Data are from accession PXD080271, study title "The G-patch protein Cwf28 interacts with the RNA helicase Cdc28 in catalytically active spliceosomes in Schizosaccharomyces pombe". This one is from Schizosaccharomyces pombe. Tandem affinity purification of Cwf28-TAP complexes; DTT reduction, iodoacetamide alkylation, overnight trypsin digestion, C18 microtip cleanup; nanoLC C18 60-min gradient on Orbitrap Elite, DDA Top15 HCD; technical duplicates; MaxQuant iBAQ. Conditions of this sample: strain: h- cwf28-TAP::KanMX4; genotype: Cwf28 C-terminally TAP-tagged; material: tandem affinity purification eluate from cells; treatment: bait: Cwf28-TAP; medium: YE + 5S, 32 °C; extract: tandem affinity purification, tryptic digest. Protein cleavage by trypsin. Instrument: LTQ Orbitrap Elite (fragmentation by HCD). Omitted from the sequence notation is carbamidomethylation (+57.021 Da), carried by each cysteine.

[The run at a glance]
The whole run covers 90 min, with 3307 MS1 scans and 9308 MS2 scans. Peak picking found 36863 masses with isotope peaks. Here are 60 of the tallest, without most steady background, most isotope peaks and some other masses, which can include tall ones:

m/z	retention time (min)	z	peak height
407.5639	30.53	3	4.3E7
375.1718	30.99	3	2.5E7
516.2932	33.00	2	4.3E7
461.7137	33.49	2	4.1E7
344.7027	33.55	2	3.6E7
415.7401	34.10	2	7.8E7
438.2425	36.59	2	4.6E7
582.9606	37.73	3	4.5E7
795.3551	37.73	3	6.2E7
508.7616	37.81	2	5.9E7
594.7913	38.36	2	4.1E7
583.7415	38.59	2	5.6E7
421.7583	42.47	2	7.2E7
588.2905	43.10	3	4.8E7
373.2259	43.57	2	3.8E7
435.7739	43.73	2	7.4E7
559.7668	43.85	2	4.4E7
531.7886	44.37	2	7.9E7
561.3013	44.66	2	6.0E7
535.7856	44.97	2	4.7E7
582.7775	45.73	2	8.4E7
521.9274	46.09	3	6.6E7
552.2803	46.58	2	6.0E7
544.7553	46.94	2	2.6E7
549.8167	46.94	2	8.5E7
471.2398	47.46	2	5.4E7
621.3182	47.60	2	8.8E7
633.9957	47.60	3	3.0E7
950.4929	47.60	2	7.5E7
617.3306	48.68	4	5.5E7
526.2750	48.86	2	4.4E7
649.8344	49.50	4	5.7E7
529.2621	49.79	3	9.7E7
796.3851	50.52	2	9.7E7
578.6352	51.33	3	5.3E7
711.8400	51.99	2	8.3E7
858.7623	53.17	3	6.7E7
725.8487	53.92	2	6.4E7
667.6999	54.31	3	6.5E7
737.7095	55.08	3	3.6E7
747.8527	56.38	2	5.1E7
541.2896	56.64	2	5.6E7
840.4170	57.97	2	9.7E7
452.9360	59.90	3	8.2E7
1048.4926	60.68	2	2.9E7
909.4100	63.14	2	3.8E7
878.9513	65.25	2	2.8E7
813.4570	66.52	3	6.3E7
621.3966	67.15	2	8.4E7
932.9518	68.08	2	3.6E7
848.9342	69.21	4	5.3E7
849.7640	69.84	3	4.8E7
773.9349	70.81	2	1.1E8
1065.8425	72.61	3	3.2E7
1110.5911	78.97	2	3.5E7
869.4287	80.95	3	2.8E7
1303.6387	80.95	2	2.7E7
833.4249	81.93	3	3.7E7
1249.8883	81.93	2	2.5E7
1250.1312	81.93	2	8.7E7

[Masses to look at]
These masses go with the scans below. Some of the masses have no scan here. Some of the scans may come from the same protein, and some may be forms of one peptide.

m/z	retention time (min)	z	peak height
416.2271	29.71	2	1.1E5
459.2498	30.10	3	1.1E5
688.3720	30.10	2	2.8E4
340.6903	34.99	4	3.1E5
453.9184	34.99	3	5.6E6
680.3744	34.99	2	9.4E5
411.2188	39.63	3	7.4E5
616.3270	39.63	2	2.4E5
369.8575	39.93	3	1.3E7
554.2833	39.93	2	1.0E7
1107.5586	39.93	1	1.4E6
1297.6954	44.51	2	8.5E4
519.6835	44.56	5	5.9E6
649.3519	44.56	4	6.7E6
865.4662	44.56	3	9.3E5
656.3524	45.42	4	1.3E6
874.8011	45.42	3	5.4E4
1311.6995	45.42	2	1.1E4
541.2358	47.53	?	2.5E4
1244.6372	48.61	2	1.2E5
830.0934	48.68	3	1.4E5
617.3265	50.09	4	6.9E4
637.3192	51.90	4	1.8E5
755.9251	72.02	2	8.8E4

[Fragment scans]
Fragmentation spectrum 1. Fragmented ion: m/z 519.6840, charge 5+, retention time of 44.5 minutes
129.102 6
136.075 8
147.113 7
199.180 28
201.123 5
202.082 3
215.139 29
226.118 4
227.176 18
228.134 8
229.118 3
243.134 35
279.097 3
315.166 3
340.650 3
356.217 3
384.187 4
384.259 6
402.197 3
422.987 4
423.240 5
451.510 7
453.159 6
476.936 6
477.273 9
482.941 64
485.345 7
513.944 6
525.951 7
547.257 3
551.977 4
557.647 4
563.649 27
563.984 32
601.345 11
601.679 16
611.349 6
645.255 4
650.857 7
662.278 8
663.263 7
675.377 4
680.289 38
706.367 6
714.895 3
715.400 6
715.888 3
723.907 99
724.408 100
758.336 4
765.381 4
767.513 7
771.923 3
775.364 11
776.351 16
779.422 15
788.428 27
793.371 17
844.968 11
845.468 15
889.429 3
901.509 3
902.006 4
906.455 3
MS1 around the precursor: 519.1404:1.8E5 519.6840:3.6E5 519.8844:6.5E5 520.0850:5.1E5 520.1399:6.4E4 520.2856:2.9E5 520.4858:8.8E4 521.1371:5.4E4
Match: LNSSYDLLIEPQSHETPGKPLKK, 99%
Protein: Pre-mRNA-splicing factor ATP-dependent RNA helicase-like protein cdc28 (cdc28, Q10752)
Explained peaks: y(1)-H2O at 129.102 | immonium Y at 136.075 | y(1) at 147.113 | int(LL-CO) at 199.180 | int(DL-CO) at 201.123 | int(NS) at 202.082 | int(IE-CO) at 215.139 | int(PQ) at 226.118 | int(LL) at 227.176 | b(2) at 228.134 | int(DL) at 229.118 | int(IE) at 243.134 | int(YD) at 279.097 | b(3) at 315.166 | int(LIE) at 356.217 | b(4)-H2O at 384.187 | y(7)++ at 384.259 | b(4) at 402.197 | int(SSYD) at 453.159 | y(13)+++ at 482.941 | y(4) at 485.345 | y(14)+++ at 525.951 | b(5)-H2O at 547.257 | y(15)+++ at 563.649 | y(15)+++ iso1 at 563.984 | y(16)+++ at 601.345 | y(16)+++ iso1 at 601.679 | y(11)++ at 611.349 | b(6)-H2O at 662.278 | b(6)-NH3 at 663.263 | y(12)++ at 675.377 | b(6) at 680.289 | y(13)-H2O++ at 714.895 | y(13)-NH3++ at 715.400 | y(13)++ at 723.907 | y(13)++ iso1 at 724.408 | a(7) at 765.381 | y(7) at 767.513 | b(7)-H2O at 775.364 | b(7)-NH3 at 776.351 | y(14)-H2O++ at 779.422 | y(14)++ at 788.428 | b(7) at 793.371 | y(15)++ at 844.968 | y(15)++ iso1 at 845.468 | b(8)-NH3 at 889.429 | y(16)++ at 901.509 | y(16)++ iso1 at 902.006 | b(8) at 906.455

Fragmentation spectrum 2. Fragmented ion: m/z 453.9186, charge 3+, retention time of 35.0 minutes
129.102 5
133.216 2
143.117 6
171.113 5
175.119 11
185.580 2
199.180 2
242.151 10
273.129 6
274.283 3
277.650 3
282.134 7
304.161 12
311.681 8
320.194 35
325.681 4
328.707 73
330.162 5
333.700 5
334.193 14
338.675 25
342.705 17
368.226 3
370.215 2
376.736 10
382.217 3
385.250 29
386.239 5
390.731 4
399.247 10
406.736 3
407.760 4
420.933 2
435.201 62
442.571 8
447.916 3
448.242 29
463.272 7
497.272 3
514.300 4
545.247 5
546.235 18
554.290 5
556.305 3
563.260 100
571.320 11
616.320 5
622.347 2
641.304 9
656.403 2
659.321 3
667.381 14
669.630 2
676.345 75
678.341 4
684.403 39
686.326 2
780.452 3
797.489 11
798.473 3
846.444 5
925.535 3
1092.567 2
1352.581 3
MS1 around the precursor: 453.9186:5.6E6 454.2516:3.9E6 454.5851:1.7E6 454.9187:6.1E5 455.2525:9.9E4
Match: KKEQGILQMER, 99%
Protein: Pre-mRNA-splicing factor ATP-dependent RNA helicase-like protein cdc28 (cdc28, Q10752)
Explained peaks: b(2)++ at 129.102 | int(GI-CO) at 143.117 | int(GI) at 171.113 | y(1) at 175.119 | int(LQ) at 242.151 | y(4)-H2O++ at 273.129 | b(5)-NH3++ at 277.650 | y(4)++ at 282.134 | y(2) at 304.161 | y(5)-NH3++ at 330.162 | b(6)-H2O++ at 333.700 | b(6)-NH3++ at 334.193 | y(5)++ at 338.675 | b(6)++ at 342.705 | b(3)-H2O at 368.226 | b(3) at 386.239 | b(7)-NH3++ at 390.731 | b(7)++ at 399.247 | y(3) at 435.201 | prec-H2O+++ at 447.916 | prec-NH3+++ at 448.242 | b(8)++ at 463.272 | b(4)-NH3 at 497.272 | b(4) at 514.300 | y(4)-H2O at 545.247 | y(4)-NH3 at 546.235 | b(5)-NH3 at 554.290 | y(4) at 563.260 | b(5) at 571.320 | y(10)++ at 616.320 | y(5)-NH3 at 659.321 | b(6)-NH3 at 667.381 | y(5) at 676.345 | b(6) at 684.403 | b(7)-NH3 at 780.452 | b(7) at 797.489 | y(7) at 846.444

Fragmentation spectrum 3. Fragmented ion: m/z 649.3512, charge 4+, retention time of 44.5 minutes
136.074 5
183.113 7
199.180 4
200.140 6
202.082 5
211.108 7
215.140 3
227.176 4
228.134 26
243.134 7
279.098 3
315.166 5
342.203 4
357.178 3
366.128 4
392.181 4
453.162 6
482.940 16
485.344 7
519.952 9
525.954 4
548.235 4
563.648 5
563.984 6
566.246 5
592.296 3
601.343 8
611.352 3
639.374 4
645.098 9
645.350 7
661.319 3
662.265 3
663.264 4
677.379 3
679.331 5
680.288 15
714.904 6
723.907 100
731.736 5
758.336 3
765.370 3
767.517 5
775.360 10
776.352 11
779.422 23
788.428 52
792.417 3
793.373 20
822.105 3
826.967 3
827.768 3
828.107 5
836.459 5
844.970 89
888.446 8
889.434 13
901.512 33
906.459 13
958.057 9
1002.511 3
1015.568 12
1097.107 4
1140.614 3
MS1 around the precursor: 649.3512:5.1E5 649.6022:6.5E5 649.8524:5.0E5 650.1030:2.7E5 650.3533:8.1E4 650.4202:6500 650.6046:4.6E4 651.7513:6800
Same neutral mass as scan 1, in a different charge state and at about the same time. Shared peaks include that scan's y(13)++, y(13)+++, y(14)++, y(14)+++, y(15)++, y(15)+++, y(16)++ and y(16)+++.
Match: LNSSYDLLIEPQSHETPGKPLKK, 99%
Protein: Pre-mRNA-splicing factor ATP-dependent RNA helicase-like protein cdc28 (cdc28, Q10752)
Explained peaks: immonium Y at 136.074 | int(LL-CO) at 199.180 | a(2) at 200.140 | int(NS) at 202.082 | b(2)-NH3 at 211.108 | int(IE-CO) at 215.140 | int(LL) at 227.176 | b(2) at 228.134 | int(IE) at 243.134 | int(YD) at 279.098 | b(3) at 315.166 | int(DLL) at 342.203 | int(SYD) at 366.128 | int(YDL) at 392.181 | int(SSYD) at 453.162 | y(13)+++ at 482.940 | y(4) at 485.344 | y(14)+++ at 525.954 | b(5)-NH3 at 548.235 | y(15)+++ at 563.648 | y(15)+++ iso1 at 563.984 | y(16)+++ at 601.343 | y(11)++ at 611.352 | prec-NH3++++ at 645.098 | prec-NH3++++ iso1 at 645.350 | b(6)-NH3 at 663.264 | y(18)+++ at 677.379 | b(6) at 680.288 | y(13)-H2O++ at 714.904 | y(13)++ at 723.907 | y(19)+++ at 731.736 | y(7) at 767.517 | b(7)-H2O at 775.360 | b(7)-NH3 at 776.352 | y(14)-H2O++ at 779.422 | y(14)++ at 788.428 | b(7) at 793.373 | y(22)+++ at 827.768 | y(22)+++ iso1 at 828.107 | y(15)-NH3++ at 836.459 | y(15)++ at 844.970 | b(8)-H2O at 888.446 | b(8)-NH3 at 889.434 | y(16)++ at 901.512 | b(8) at 906.459 | y(17)++ at 958.057 | b(9)-NH3 at 1002.511 | y(18)++ at 1015.568 | y(19)++ at 1097.107 | y(20)++ at 1140.614

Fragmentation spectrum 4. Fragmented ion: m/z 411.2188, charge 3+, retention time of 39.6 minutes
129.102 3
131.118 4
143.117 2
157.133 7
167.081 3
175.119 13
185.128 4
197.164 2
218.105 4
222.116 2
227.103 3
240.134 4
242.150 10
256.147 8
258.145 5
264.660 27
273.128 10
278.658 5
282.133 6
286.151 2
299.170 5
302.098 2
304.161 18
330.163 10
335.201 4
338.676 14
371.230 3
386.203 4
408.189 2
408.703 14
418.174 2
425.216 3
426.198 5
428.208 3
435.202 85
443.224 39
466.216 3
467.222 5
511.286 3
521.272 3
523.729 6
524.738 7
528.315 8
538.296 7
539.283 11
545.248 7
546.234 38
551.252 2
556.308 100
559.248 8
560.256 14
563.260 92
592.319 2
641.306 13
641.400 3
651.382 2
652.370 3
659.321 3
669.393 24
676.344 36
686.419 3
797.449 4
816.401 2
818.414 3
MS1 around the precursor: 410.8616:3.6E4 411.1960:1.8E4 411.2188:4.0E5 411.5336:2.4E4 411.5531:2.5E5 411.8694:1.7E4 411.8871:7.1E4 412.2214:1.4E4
Relative to scan 2, this peptide measures about 128.10 Da lighter. The peaks in common include that scan's y(1), y(2), y(3), y(4), y(4)++, y(5) and y(5)++. Shifted by that mass, divided by the ion's charge: that scan's b(3) to 258.145 (b(2) here), b(4) to 386.203 (b(3) here), b(5) to 443.224 (b(4) here), b(6) to 556.308 (b(5) here), b(6)++ to 278.658 (b(5)++ here).
Match: KEQGILQMER, 99%
Protein: Pre-mRNA-splicing factor ATP-dependent RNA helicase-like protein cdc28 (cdc28, Q10752)
Explained peaks: y(1) at 175.119 | y(3)++ at 218.105 | b(4)++ at 222.116 | b(2)-H2O at 240.134 | int(LQ) at 242.150 | b(2) at 258.145 | y(4)-H2O++ at 273.128 | b(5)++ at 278.658 | y(4)++ at 282.133 | y(2)-H2O at 286.151 | int(QGI) at 299.170 | y(2) at 304.161 | y(5)-NH3++ at 330.163 | b(6)++ at 335.201 | y(5)++ at 338.676 | b(3) at 386.203 | y(3)-NH3 at 418.174 | b(4)-H2O at 425.216 | b(4)-NH3 at 426.198 | y(3) at 435.202 | b(4) at 443.224 | a(5) at 528.315 | b(5)-H2O at 538.296 | b(5)-NH3 at 539.283 | y(4)-H2O at 545.248 | y(4)-NH3 at 546.234 | b(5) at 556.308 | y(4) at 563.260 | a(6) at 641.400 | b(6)-H2O at 651.382 | b(6)-NH3 at 652.370 | y(5)-NH3 at 659.321 | b(6) at 669.393 | y(5) at 676.344 | b(7) at 797.449

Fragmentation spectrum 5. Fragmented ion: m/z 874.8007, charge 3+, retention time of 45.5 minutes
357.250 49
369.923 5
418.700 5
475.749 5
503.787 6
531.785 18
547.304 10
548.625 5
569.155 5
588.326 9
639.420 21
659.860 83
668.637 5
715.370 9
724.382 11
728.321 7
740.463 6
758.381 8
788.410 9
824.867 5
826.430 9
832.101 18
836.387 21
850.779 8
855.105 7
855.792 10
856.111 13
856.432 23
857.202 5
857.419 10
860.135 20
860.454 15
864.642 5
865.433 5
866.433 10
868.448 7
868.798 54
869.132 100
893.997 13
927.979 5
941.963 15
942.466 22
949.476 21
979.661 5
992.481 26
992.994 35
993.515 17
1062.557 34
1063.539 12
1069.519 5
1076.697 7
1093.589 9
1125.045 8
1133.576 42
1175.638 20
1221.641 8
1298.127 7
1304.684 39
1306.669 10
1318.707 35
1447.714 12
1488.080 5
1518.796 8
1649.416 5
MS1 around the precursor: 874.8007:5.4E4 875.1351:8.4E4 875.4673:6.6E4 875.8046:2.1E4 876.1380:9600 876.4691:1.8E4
Match: RLNSSYDLLIEPQSHETPGKPLK, 99%
Protein: Pre-mRNA-splicing factor ATP-dependent RNA helicase-like protein cdc28 (cdc28, Q10752)
Explained peaks: y(3) at 357.250 | b(7)++ at 418.700 | y(9)++ at 503.787 | b(9)++ at 531.785 | y(10)++ at 547.304 | b(10)++ at 588.326 | y(6) at 639.420 | y(12)++ at 659.860 | y(13)-H2O++ at 715.370 | y(13)++ at 724.382 | y(7) at 740.463 | b(7) at 836.387 | b(15)-H2O++ at 868.448 | prec-H2O+++ at 868.798 | prec-NH3+++ at 869.132 | y(16)++ at 893.997 | b(16)++ at 941.963 | b(16)++ iso1 at 942.466 | b(8) at 949.476 | b(17)++ at 992.481 | b(9) at 1062.557 | b(19)++ at 1069.519 | y(10) at 1093.589 | b(20)-NH3++ at 1125.045 | b(20)++ at 1133.576 | b(10) at 1175.638 | y(11) at 1221.641 | b(11) at 1304.684 | y(12) at 1318.707

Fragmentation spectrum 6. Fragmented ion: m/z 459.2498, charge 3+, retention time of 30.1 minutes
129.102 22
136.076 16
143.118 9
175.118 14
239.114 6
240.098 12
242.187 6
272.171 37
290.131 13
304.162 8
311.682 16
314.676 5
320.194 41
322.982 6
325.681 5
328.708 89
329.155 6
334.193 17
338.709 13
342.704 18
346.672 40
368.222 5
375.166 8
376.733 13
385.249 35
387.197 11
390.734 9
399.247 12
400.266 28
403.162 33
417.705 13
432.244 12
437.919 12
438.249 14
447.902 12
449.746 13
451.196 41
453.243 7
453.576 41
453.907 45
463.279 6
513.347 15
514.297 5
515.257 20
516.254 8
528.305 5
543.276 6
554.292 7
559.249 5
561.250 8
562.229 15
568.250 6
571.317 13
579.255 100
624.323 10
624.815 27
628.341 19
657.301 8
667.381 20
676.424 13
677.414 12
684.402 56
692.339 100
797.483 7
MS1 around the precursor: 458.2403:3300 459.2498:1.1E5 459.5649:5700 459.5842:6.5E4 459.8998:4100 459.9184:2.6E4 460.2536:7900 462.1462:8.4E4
Against scan 2, this peptide measures about 15.99 Da heavier. Recurring here: that scan's b(5), b(6), b(6)++, b(7), b(7)++, b(8)++, y(1) and y(2). Shifted by that mass, divided by the ion's charge: scan 2's y(3) to 451.196, y(4) to 579.255, y(4)++ to 290.131, y(5) to 692.339, y(5)++ to 346.672.
Match: KKEQGILQM[Oxidation]ER, 99%
Protein: Pre-mRNA-splicing factor ATP-dependent RNA helicase-like protein cdc28 (cdc28, Q10752)
Explained peaks: b(2)++ at 129.102 | y(1) at 175.118 | y(4)++ at 290.131 | y(2) at 304.162 | y(5)-CH4SO++ at 314.676 | b(6)-NH3++ at 334.193 | b(6)++ at 342.704 | y(5)++ at 346.672 | y(3)-CH4SO at 387.197 | b(7)-NH3++ at 390.734 | b(7)++ at 399.247 | prec-CH4SO+++ at 437.919 | prec-CH4SO+++ iso1 at 438.249 | y(3) at 451.196 | prec-H2O+++ at 453.243 | prec-NH3+++ at 453.576 | prec-NH3+++ iso1 at 453.907 | b(8)++ at 463.279 | b(4) at 514.297 | y(4)-CH4SO at 515.257 | b(5)-NH3 at 554.292 | y(4)-NH3 at 562.229 | b(5) at 571.317 | y(4) at 579.255 | y(10)++ at 624.323 | y(5)-CH4SO at 628.341 | b(6)-NH3 at 667.381 | b(6) at 684.402 | y(5) at 692.339 | b(7) at 797.483

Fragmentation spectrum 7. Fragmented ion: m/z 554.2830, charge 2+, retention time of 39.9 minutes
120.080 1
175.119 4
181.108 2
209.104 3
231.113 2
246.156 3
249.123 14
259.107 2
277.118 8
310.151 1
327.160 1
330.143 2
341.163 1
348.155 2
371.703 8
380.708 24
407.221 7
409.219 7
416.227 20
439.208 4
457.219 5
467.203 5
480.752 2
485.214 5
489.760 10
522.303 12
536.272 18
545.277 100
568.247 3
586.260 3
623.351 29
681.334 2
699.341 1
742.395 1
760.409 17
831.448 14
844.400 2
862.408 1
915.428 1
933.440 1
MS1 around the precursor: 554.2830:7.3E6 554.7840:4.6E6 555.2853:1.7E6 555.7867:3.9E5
Match: EFAHTLYAR, 99%
Protein: Pre-mRNA-splicing factor ATP-dependent RNA helicase-like protein cdc28 (cdc28, Q10752)
Explained peaks: immonium F at 120.080 | y(1) at 175.119 | int(AH-CO) at 181.108 | int(AH) at 209.104 | y(2) at 246.156 | a(2) at 249.123 | b(2)-H2O at 259.107 | b(2) at 277.118 | int(AHT) at 310.151 | b(3)-H2O at 330.143 | b(3) at 348.155 | y(6)-H2O++ at 371.703 | y(6)++ at 380.708 | y(7)-H2O++ at 407.221 | y(3) at 409.219 | y(7)++ at 416.227 | a(4) at 457.219 | b(4)-H2O at 467.203 | y(8)-H2O++ at 480.752 | b(4) at 485.214 | y(8)++ at 489.760 | y(4) at 522.303 | prec-H2O++ at 545.277 | b(5)-H2O at 568.247 | b(5) at 586.260 | y(5) at 623.351 | b(6)-H2O at 681.334 | b(6) at 699.341 | y(6)-H2O at 742.395 | y(6) at 760.409 | y(7) at 831.448 | b(7)-H2O at 844.400 | b(7) at 862.408 | b(8)-H2O at 915.428 | b(8) at 933.440

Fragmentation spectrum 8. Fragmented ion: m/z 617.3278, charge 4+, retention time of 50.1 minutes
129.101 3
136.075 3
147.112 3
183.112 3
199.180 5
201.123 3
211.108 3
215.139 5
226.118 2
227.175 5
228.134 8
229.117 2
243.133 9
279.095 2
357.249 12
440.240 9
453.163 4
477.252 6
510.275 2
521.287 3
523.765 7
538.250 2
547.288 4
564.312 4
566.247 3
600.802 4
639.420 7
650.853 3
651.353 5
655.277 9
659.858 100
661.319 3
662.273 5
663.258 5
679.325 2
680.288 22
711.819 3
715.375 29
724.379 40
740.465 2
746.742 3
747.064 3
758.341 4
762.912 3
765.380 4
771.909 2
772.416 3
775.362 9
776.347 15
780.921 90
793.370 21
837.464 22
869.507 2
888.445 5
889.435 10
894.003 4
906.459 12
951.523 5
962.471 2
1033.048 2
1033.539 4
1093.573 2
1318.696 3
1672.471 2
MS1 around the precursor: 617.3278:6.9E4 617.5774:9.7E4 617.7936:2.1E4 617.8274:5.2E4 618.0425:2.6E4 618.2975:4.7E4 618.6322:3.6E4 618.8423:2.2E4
Relative to scan 3, the neutral mass is about 128.09 Da lighter. The peaks in common include scan 3's b(2), b(6), b(7) and b(8). Shifted by that mass, divided by the ion's charge: scan 3's y(4) to 357.249 (y(3) here), y(7) to 639.420 (y(6) here), y(13)++ to 659.858 (y(12)++ here), y(13)+++ to 440.240 (y(12)+++ here), y(14)++ to 724.379 (y(13)++ here).
Match: LNSSYDLLIEPQSHETPGKPLK, 99%
Protein: Pre-mRNA-splicing factor ATP-dependent RNA helicase-like protein cdc28 (cdc28, Q10752)
Explained peaks: y(1)-H2O at 129.101 | immonium Y at 136.075 | y(1) at 147.112 | int(LL-CO) at 199.180 | int(DL-CO) at 201.123 | b(2)-NH3 at 211.108 | int(IE-CO) at 215.139 | int(PQ) at 226.118 | int(LL) at 227.175 | b(2) at 228.134 | int(DL) at 229.117 | int(IE) at 243.133 | int(YD) at 279.095 | y(3) at 357.249 | y(12)+++ at 440.240 | int(SSYD) at 453.163 | y(6) at 639.420 | y(12)-H2O++ at 650.853 | y(12)-H2O++ iso1 at 651.353 | y(12)++ at 659.858 | b(6)-H2O at 662.273 | b(6)-NH3 at 663.258 | b(6) at 680.288 | y(13)-H2O++ at 715.375 | y(13)++ at 724.379 | y(7) at 740.465 | y(20)+++ at 747.064 | a(7) at 765.380 | y(14)-H2O++ at 771.909 | y(14)-H2O++ iso1 at 772.416 | b(7)-H2O at 775.362 | b(7)-NH3 at 776.347 | y(14)++ at 780.921 | b(7) at 793.370 | y(15)++ at 837.464 | y(8) at 869.507 | b(8)-H2O at 888.445 | b(8)-NH3 at 889.435 | y(16)++ at 894.003 | b(8) at 906.459 | y(17)++ at 951.523 | y(18)++ at 1033.048

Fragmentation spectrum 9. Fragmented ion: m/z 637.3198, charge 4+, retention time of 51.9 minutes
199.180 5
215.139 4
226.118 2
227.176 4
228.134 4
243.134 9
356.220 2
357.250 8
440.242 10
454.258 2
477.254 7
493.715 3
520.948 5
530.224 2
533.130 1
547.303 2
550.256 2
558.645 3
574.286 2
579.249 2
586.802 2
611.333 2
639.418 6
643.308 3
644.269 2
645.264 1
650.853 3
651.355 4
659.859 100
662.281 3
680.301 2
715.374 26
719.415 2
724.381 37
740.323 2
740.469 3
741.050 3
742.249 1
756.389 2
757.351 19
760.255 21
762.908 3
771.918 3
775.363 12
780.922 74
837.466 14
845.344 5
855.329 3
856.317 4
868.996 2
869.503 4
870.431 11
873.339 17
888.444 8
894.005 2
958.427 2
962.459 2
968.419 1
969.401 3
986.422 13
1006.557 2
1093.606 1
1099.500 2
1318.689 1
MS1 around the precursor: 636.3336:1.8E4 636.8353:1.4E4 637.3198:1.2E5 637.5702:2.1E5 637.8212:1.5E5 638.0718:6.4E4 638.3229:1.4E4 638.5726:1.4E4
Match: LNSS[Phospho]YDLLIEPQSHETPGKPLK, 50% or LNS[Phospho]SYDLLIEPQSHETPGKPLK, 50%
Protein: Pre-mRNA-splicing factor ATP-dependent RNA helicase-like protein cdc28 (cdc28, Q10752)
Explained peaks (best match): int(LL-CO) at 199.180 | int(IE-CO) at 215.139 | int(PQ) at 226.118 | int(LL) at 227.176 | b(2) at 228.134 | int(IE) at 243.134 | int(LIE) at 356.220 | y(3) at 357.250 | y(12)+++ at 440.242 | y(14)+++ at 520.948 | int(SS[Phospho]YD) at 533.130 | y(10)++ at 547.303 | y(15)+++ at 558.645 | int(PQSHE) at 579.249 | y(11)++ at 611.333 | y(6) at 639.418 | y(12)-H2O++ at 650.853 | y(12)-H2O++ iso1 at 651.355 | y(12)++ at 659.859 | b(6)-H3PO4 at 662.281 | int(PQSHET) at 680.301 | y(13)-H2O++ at 715.374 | y(13)++ at 724.381 | y(7) at 740.469 | b(6)-H2O at 742.249 | b(6) at 760.255 | y(14)-H2O++ at 771.918 | b(7)-H3PO4 at 775.363 | y(14)++ at 780.922 | y(15)++ at 837.466 | a(7) at 845.344 | b(7)-H2O at 855.329 | b(7)-NH3 at 856.317 | y(8) at 869.503 | b(7) at 873.339 | b(8)-H3PO4 at 888.444 | y(16)++ at 894.005 | a(8) at 958.427 | b(8)-H2O at 968.419 | b(8)-NH3 at 969.401 | b(8) at 986.422 | y(10) at 1093.606 | b(9) at 1099.500

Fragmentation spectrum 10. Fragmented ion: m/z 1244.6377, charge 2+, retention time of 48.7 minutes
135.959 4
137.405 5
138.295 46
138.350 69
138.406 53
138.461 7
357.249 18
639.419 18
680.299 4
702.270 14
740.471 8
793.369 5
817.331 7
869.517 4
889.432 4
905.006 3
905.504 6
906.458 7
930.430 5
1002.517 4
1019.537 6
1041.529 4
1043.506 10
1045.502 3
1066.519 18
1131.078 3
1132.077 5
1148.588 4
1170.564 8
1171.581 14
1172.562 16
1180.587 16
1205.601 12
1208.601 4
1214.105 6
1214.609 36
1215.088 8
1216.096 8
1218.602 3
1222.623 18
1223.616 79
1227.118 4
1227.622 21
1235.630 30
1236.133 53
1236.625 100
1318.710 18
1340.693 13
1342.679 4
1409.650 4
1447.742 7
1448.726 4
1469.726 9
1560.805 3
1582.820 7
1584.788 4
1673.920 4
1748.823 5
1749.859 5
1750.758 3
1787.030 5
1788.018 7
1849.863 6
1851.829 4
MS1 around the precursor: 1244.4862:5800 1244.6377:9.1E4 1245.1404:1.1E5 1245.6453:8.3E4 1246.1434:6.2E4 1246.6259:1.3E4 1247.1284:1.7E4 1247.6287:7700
Relative to scan 8, this peptide measures about 21.98 Da heavier. Recurring here: that scan's b(6), b(7), b(8), y(3), y(6), y(7) and y(8). Moved by the same mass, divided by the ion's charge: that scan's y(16)++ to 905.006.
Match: LNSSYDLLIEPQSHETPGKPLK plus a sodium ion in place of a proton (+21.982 Da), site not determined, 90%
Protein: Pre-mRNA-splicing factor ATP-dependent RNA helicase-like protein cdc28 (cdc28, Q10752)
Explained peaks: y(3) at 357.249 | y(6) at 639.419 | b(6) at 680.299 | y(7) at 740.471 | b(7) at 793.369 | y(8) at 869.517 | b(8)-NH3 at 889.432 | y(16)++ at 905.006 | y(16)++ iso1 at 905.504 | b(8) at 906.458 | b(9)-NH3 at 1002.517 | b(9) at 1019.537 | b(19)++ at 1066.519 | y(20)++ at 1131.078 | b(10) at 1170.564 | b(21)++ at 1171.581 | prec-H2O++ at 1235.630 | prec-NH3++ at 1236.133 | prec-NH3++ iso1 at 1236.625 | y(12) at 1318.710 | y(13) at 1469.726 | y(14) at 1582.820 | b(15) at 1748.823 | b(16) at 1849.863

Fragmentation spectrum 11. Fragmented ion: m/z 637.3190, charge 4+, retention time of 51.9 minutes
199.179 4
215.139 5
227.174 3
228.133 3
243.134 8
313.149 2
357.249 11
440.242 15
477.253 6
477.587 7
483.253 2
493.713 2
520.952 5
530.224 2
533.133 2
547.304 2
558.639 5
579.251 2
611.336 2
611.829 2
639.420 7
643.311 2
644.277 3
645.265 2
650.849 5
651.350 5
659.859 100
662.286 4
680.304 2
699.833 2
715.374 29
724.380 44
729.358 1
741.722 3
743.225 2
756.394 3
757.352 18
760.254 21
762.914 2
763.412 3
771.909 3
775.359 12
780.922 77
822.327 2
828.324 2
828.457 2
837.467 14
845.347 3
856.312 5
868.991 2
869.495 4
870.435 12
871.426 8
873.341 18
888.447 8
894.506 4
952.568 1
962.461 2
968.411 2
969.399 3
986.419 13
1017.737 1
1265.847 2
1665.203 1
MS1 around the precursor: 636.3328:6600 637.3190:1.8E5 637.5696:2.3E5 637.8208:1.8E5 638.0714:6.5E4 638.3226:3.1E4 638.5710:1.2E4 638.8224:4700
Match: LNSS[Phospho]YDLLIEPQSHETPGKPLK, 50% or LNS[Phospho]SYDLLIEPQSHETPGKPLK, 45%
Protein: Pre-mRNA-splicing factor ATP-dependent RNA helicase-like protein cdc28 (cdc28, Q10752)
Explained peaks (best match): int(LL-CO) at 199.179 | int(IE-CO) at 215.139 | int(LL) at 227.174 | b(2) at 228.133 | int(IE) at 243.134 | int(PQS) at 313.149 | y(3) at 357.249 | y(12)+++ at 440.242 | y(13)+++ at 483.253 | y(14)+++ at 520.952 | y(10)++ at 547.304 | y(15)+++ at 558.639 | int(PQSHE) at 579.251 | y(11)++ at 611.336 | y(6) at 639.420 | y(12)-H2O++ at 650.849 | y(12)-NH3++ at 651.350 | y(12)++ at 659.859 | b(6)-H3PO4 at 662.286 | int(PQSHET) at 680.304 | y(13)-H2O++ at 715.374 | y(13)++ at 724.380 | b(6)-NH3 at 743.225 | b(6) at 760.254 | y(14)-H2O++ at 771.909 | b(7)-H3PO4 at 775.359 | y(14)++ at 780.922 | y(15)-H2O++ at 828.457 | y(15)++ at 837.467 | a(7) at 845.347 | b(7)-NH3 at 856.312 | y(8) at 869.495 | b(7) at 873.341 | b(8)-H3PO4 at 888.447 | b(8)-H2O at 968.411 | b(8)-NH3 at 969.399 | b(8) at 986.419

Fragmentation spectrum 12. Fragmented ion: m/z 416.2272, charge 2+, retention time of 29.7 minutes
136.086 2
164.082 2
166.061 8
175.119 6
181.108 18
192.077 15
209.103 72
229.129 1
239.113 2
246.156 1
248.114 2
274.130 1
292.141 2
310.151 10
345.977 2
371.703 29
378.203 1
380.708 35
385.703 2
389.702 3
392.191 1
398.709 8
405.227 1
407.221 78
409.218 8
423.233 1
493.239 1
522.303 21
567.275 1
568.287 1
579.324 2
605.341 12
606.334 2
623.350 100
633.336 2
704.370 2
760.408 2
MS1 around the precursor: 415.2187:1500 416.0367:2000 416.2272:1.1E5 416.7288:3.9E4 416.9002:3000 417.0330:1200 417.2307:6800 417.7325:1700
Against scan 7, the neutral mass is about 276.11 Da lighter. The peaks in common include scan 7's y(1), y(2), y(3), y(4), y(5), y(6) and y(6)++. Shifted by that mass: that scan's b(4) to 209.103 (b(2) here), b(5) to 310.151 (b(3) here), b(6) to 423.233 (b(4) here).
Match: AHTLYAR, 99%
Protein: Pre-mRNA-splicing factor ATP-dependent RNA helicase-like protein cdc28 (cdc28, Q10752)
Explained peaks: y(1) at 175.119 | a(2) at 181.108 | b(2) at 209.103 | y(2)-NH3 at 229.129 | int(HT) at 239.113 | y(2) at 246.156 | b(3)-H2O at 292.141 | b(3) at 310.151 | y(6)-H2O++ at 371.703 | int(TLY) at 378.203 | y(6)++ at 380.708 | y(3)-NH3 at 392.191 | b(4)-H2O at 405.227 | prec-H2O++ at 407.221 | y(3) at 409.218 | b(4) at 423.233 | y(4) at 522.303 | b(5)-H2O at 568.287 | y(5)-H2O at 605.341 | y(5) at 623.350 | y(6) at 760.408

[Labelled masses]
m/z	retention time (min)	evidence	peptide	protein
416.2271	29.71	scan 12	AHTLYAR	cdc28
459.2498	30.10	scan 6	KKEQGILQM[Oxidation]ER	cdc28
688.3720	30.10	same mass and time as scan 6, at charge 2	KKEQGILQM[Oxidation]ER	cdc28
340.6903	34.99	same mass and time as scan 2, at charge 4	KKEQGILQMER	cdc28
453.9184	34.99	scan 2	KKEQGILQMER	cdc28
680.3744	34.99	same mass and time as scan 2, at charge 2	KKEQGILQMER	cdc28
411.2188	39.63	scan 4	KEQGILQMER	cdc28
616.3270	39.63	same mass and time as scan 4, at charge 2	KEQGILQMER	cdc28
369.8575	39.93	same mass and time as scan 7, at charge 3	EFAHTLYAR	cdc28
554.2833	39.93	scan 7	EFAHTLYAR	cdc28
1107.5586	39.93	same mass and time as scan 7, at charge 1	EFAHTLYAR	cdc28
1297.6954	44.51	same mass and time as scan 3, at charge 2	LNSSYDLLIEPQSHETPGKPLKK	cdc28
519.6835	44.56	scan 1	LNSSYDLLIEPQSHETPGKPLKK	cdc28
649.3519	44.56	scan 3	LNSSYDLLIEPQSHETPGKPLKK	cdc28
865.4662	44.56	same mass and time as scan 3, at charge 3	LNSSYDLLIEPQSHETPGKPLKK	cdc28
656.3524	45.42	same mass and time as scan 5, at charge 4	RLNSSYDLLIEPQSHETPGKPLK	cdc28
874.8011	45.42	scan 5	RLNSSYDLLIEPQSHETPGKPLK	cdc28
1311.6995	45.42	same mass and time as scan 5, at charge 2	RLNSSYDLLIEPQSHETPGKPLK	cdc28
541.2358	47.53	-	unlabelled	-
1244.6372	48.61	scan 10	LNSSYDLLIEPQSHETPGKPLK with a sodium ion in place of a proton (+21.982 Da) (unlocalised)	cdc28
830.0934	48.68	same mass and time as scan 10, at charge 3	LNSSYDLLIEPQSHETPGKPLK and a sodium ion in place of a proton (+21.982 Da), position not fixed by the fragments	cdc28
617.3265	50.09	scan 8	LNSSYDLLIEPQSHETPGKPLK	cdc28
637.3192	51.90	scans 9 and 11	LNSS[Phospho]YDLLIEPQSHETPGKPLK (site uncertain)	cdc28
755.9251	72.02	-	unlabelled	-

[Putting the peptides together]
- Scans 1, 2, 3, 4, 5, 6, 7, 8, 9, 10, 11 and 12: 7 peptides of Pre-mRNA-splicing factor ATP-dependent RNA helicase-like protein cdc28 (cdc28, Q10752). These scans cover residues 57-65 and 82-115 of its 1055 residues.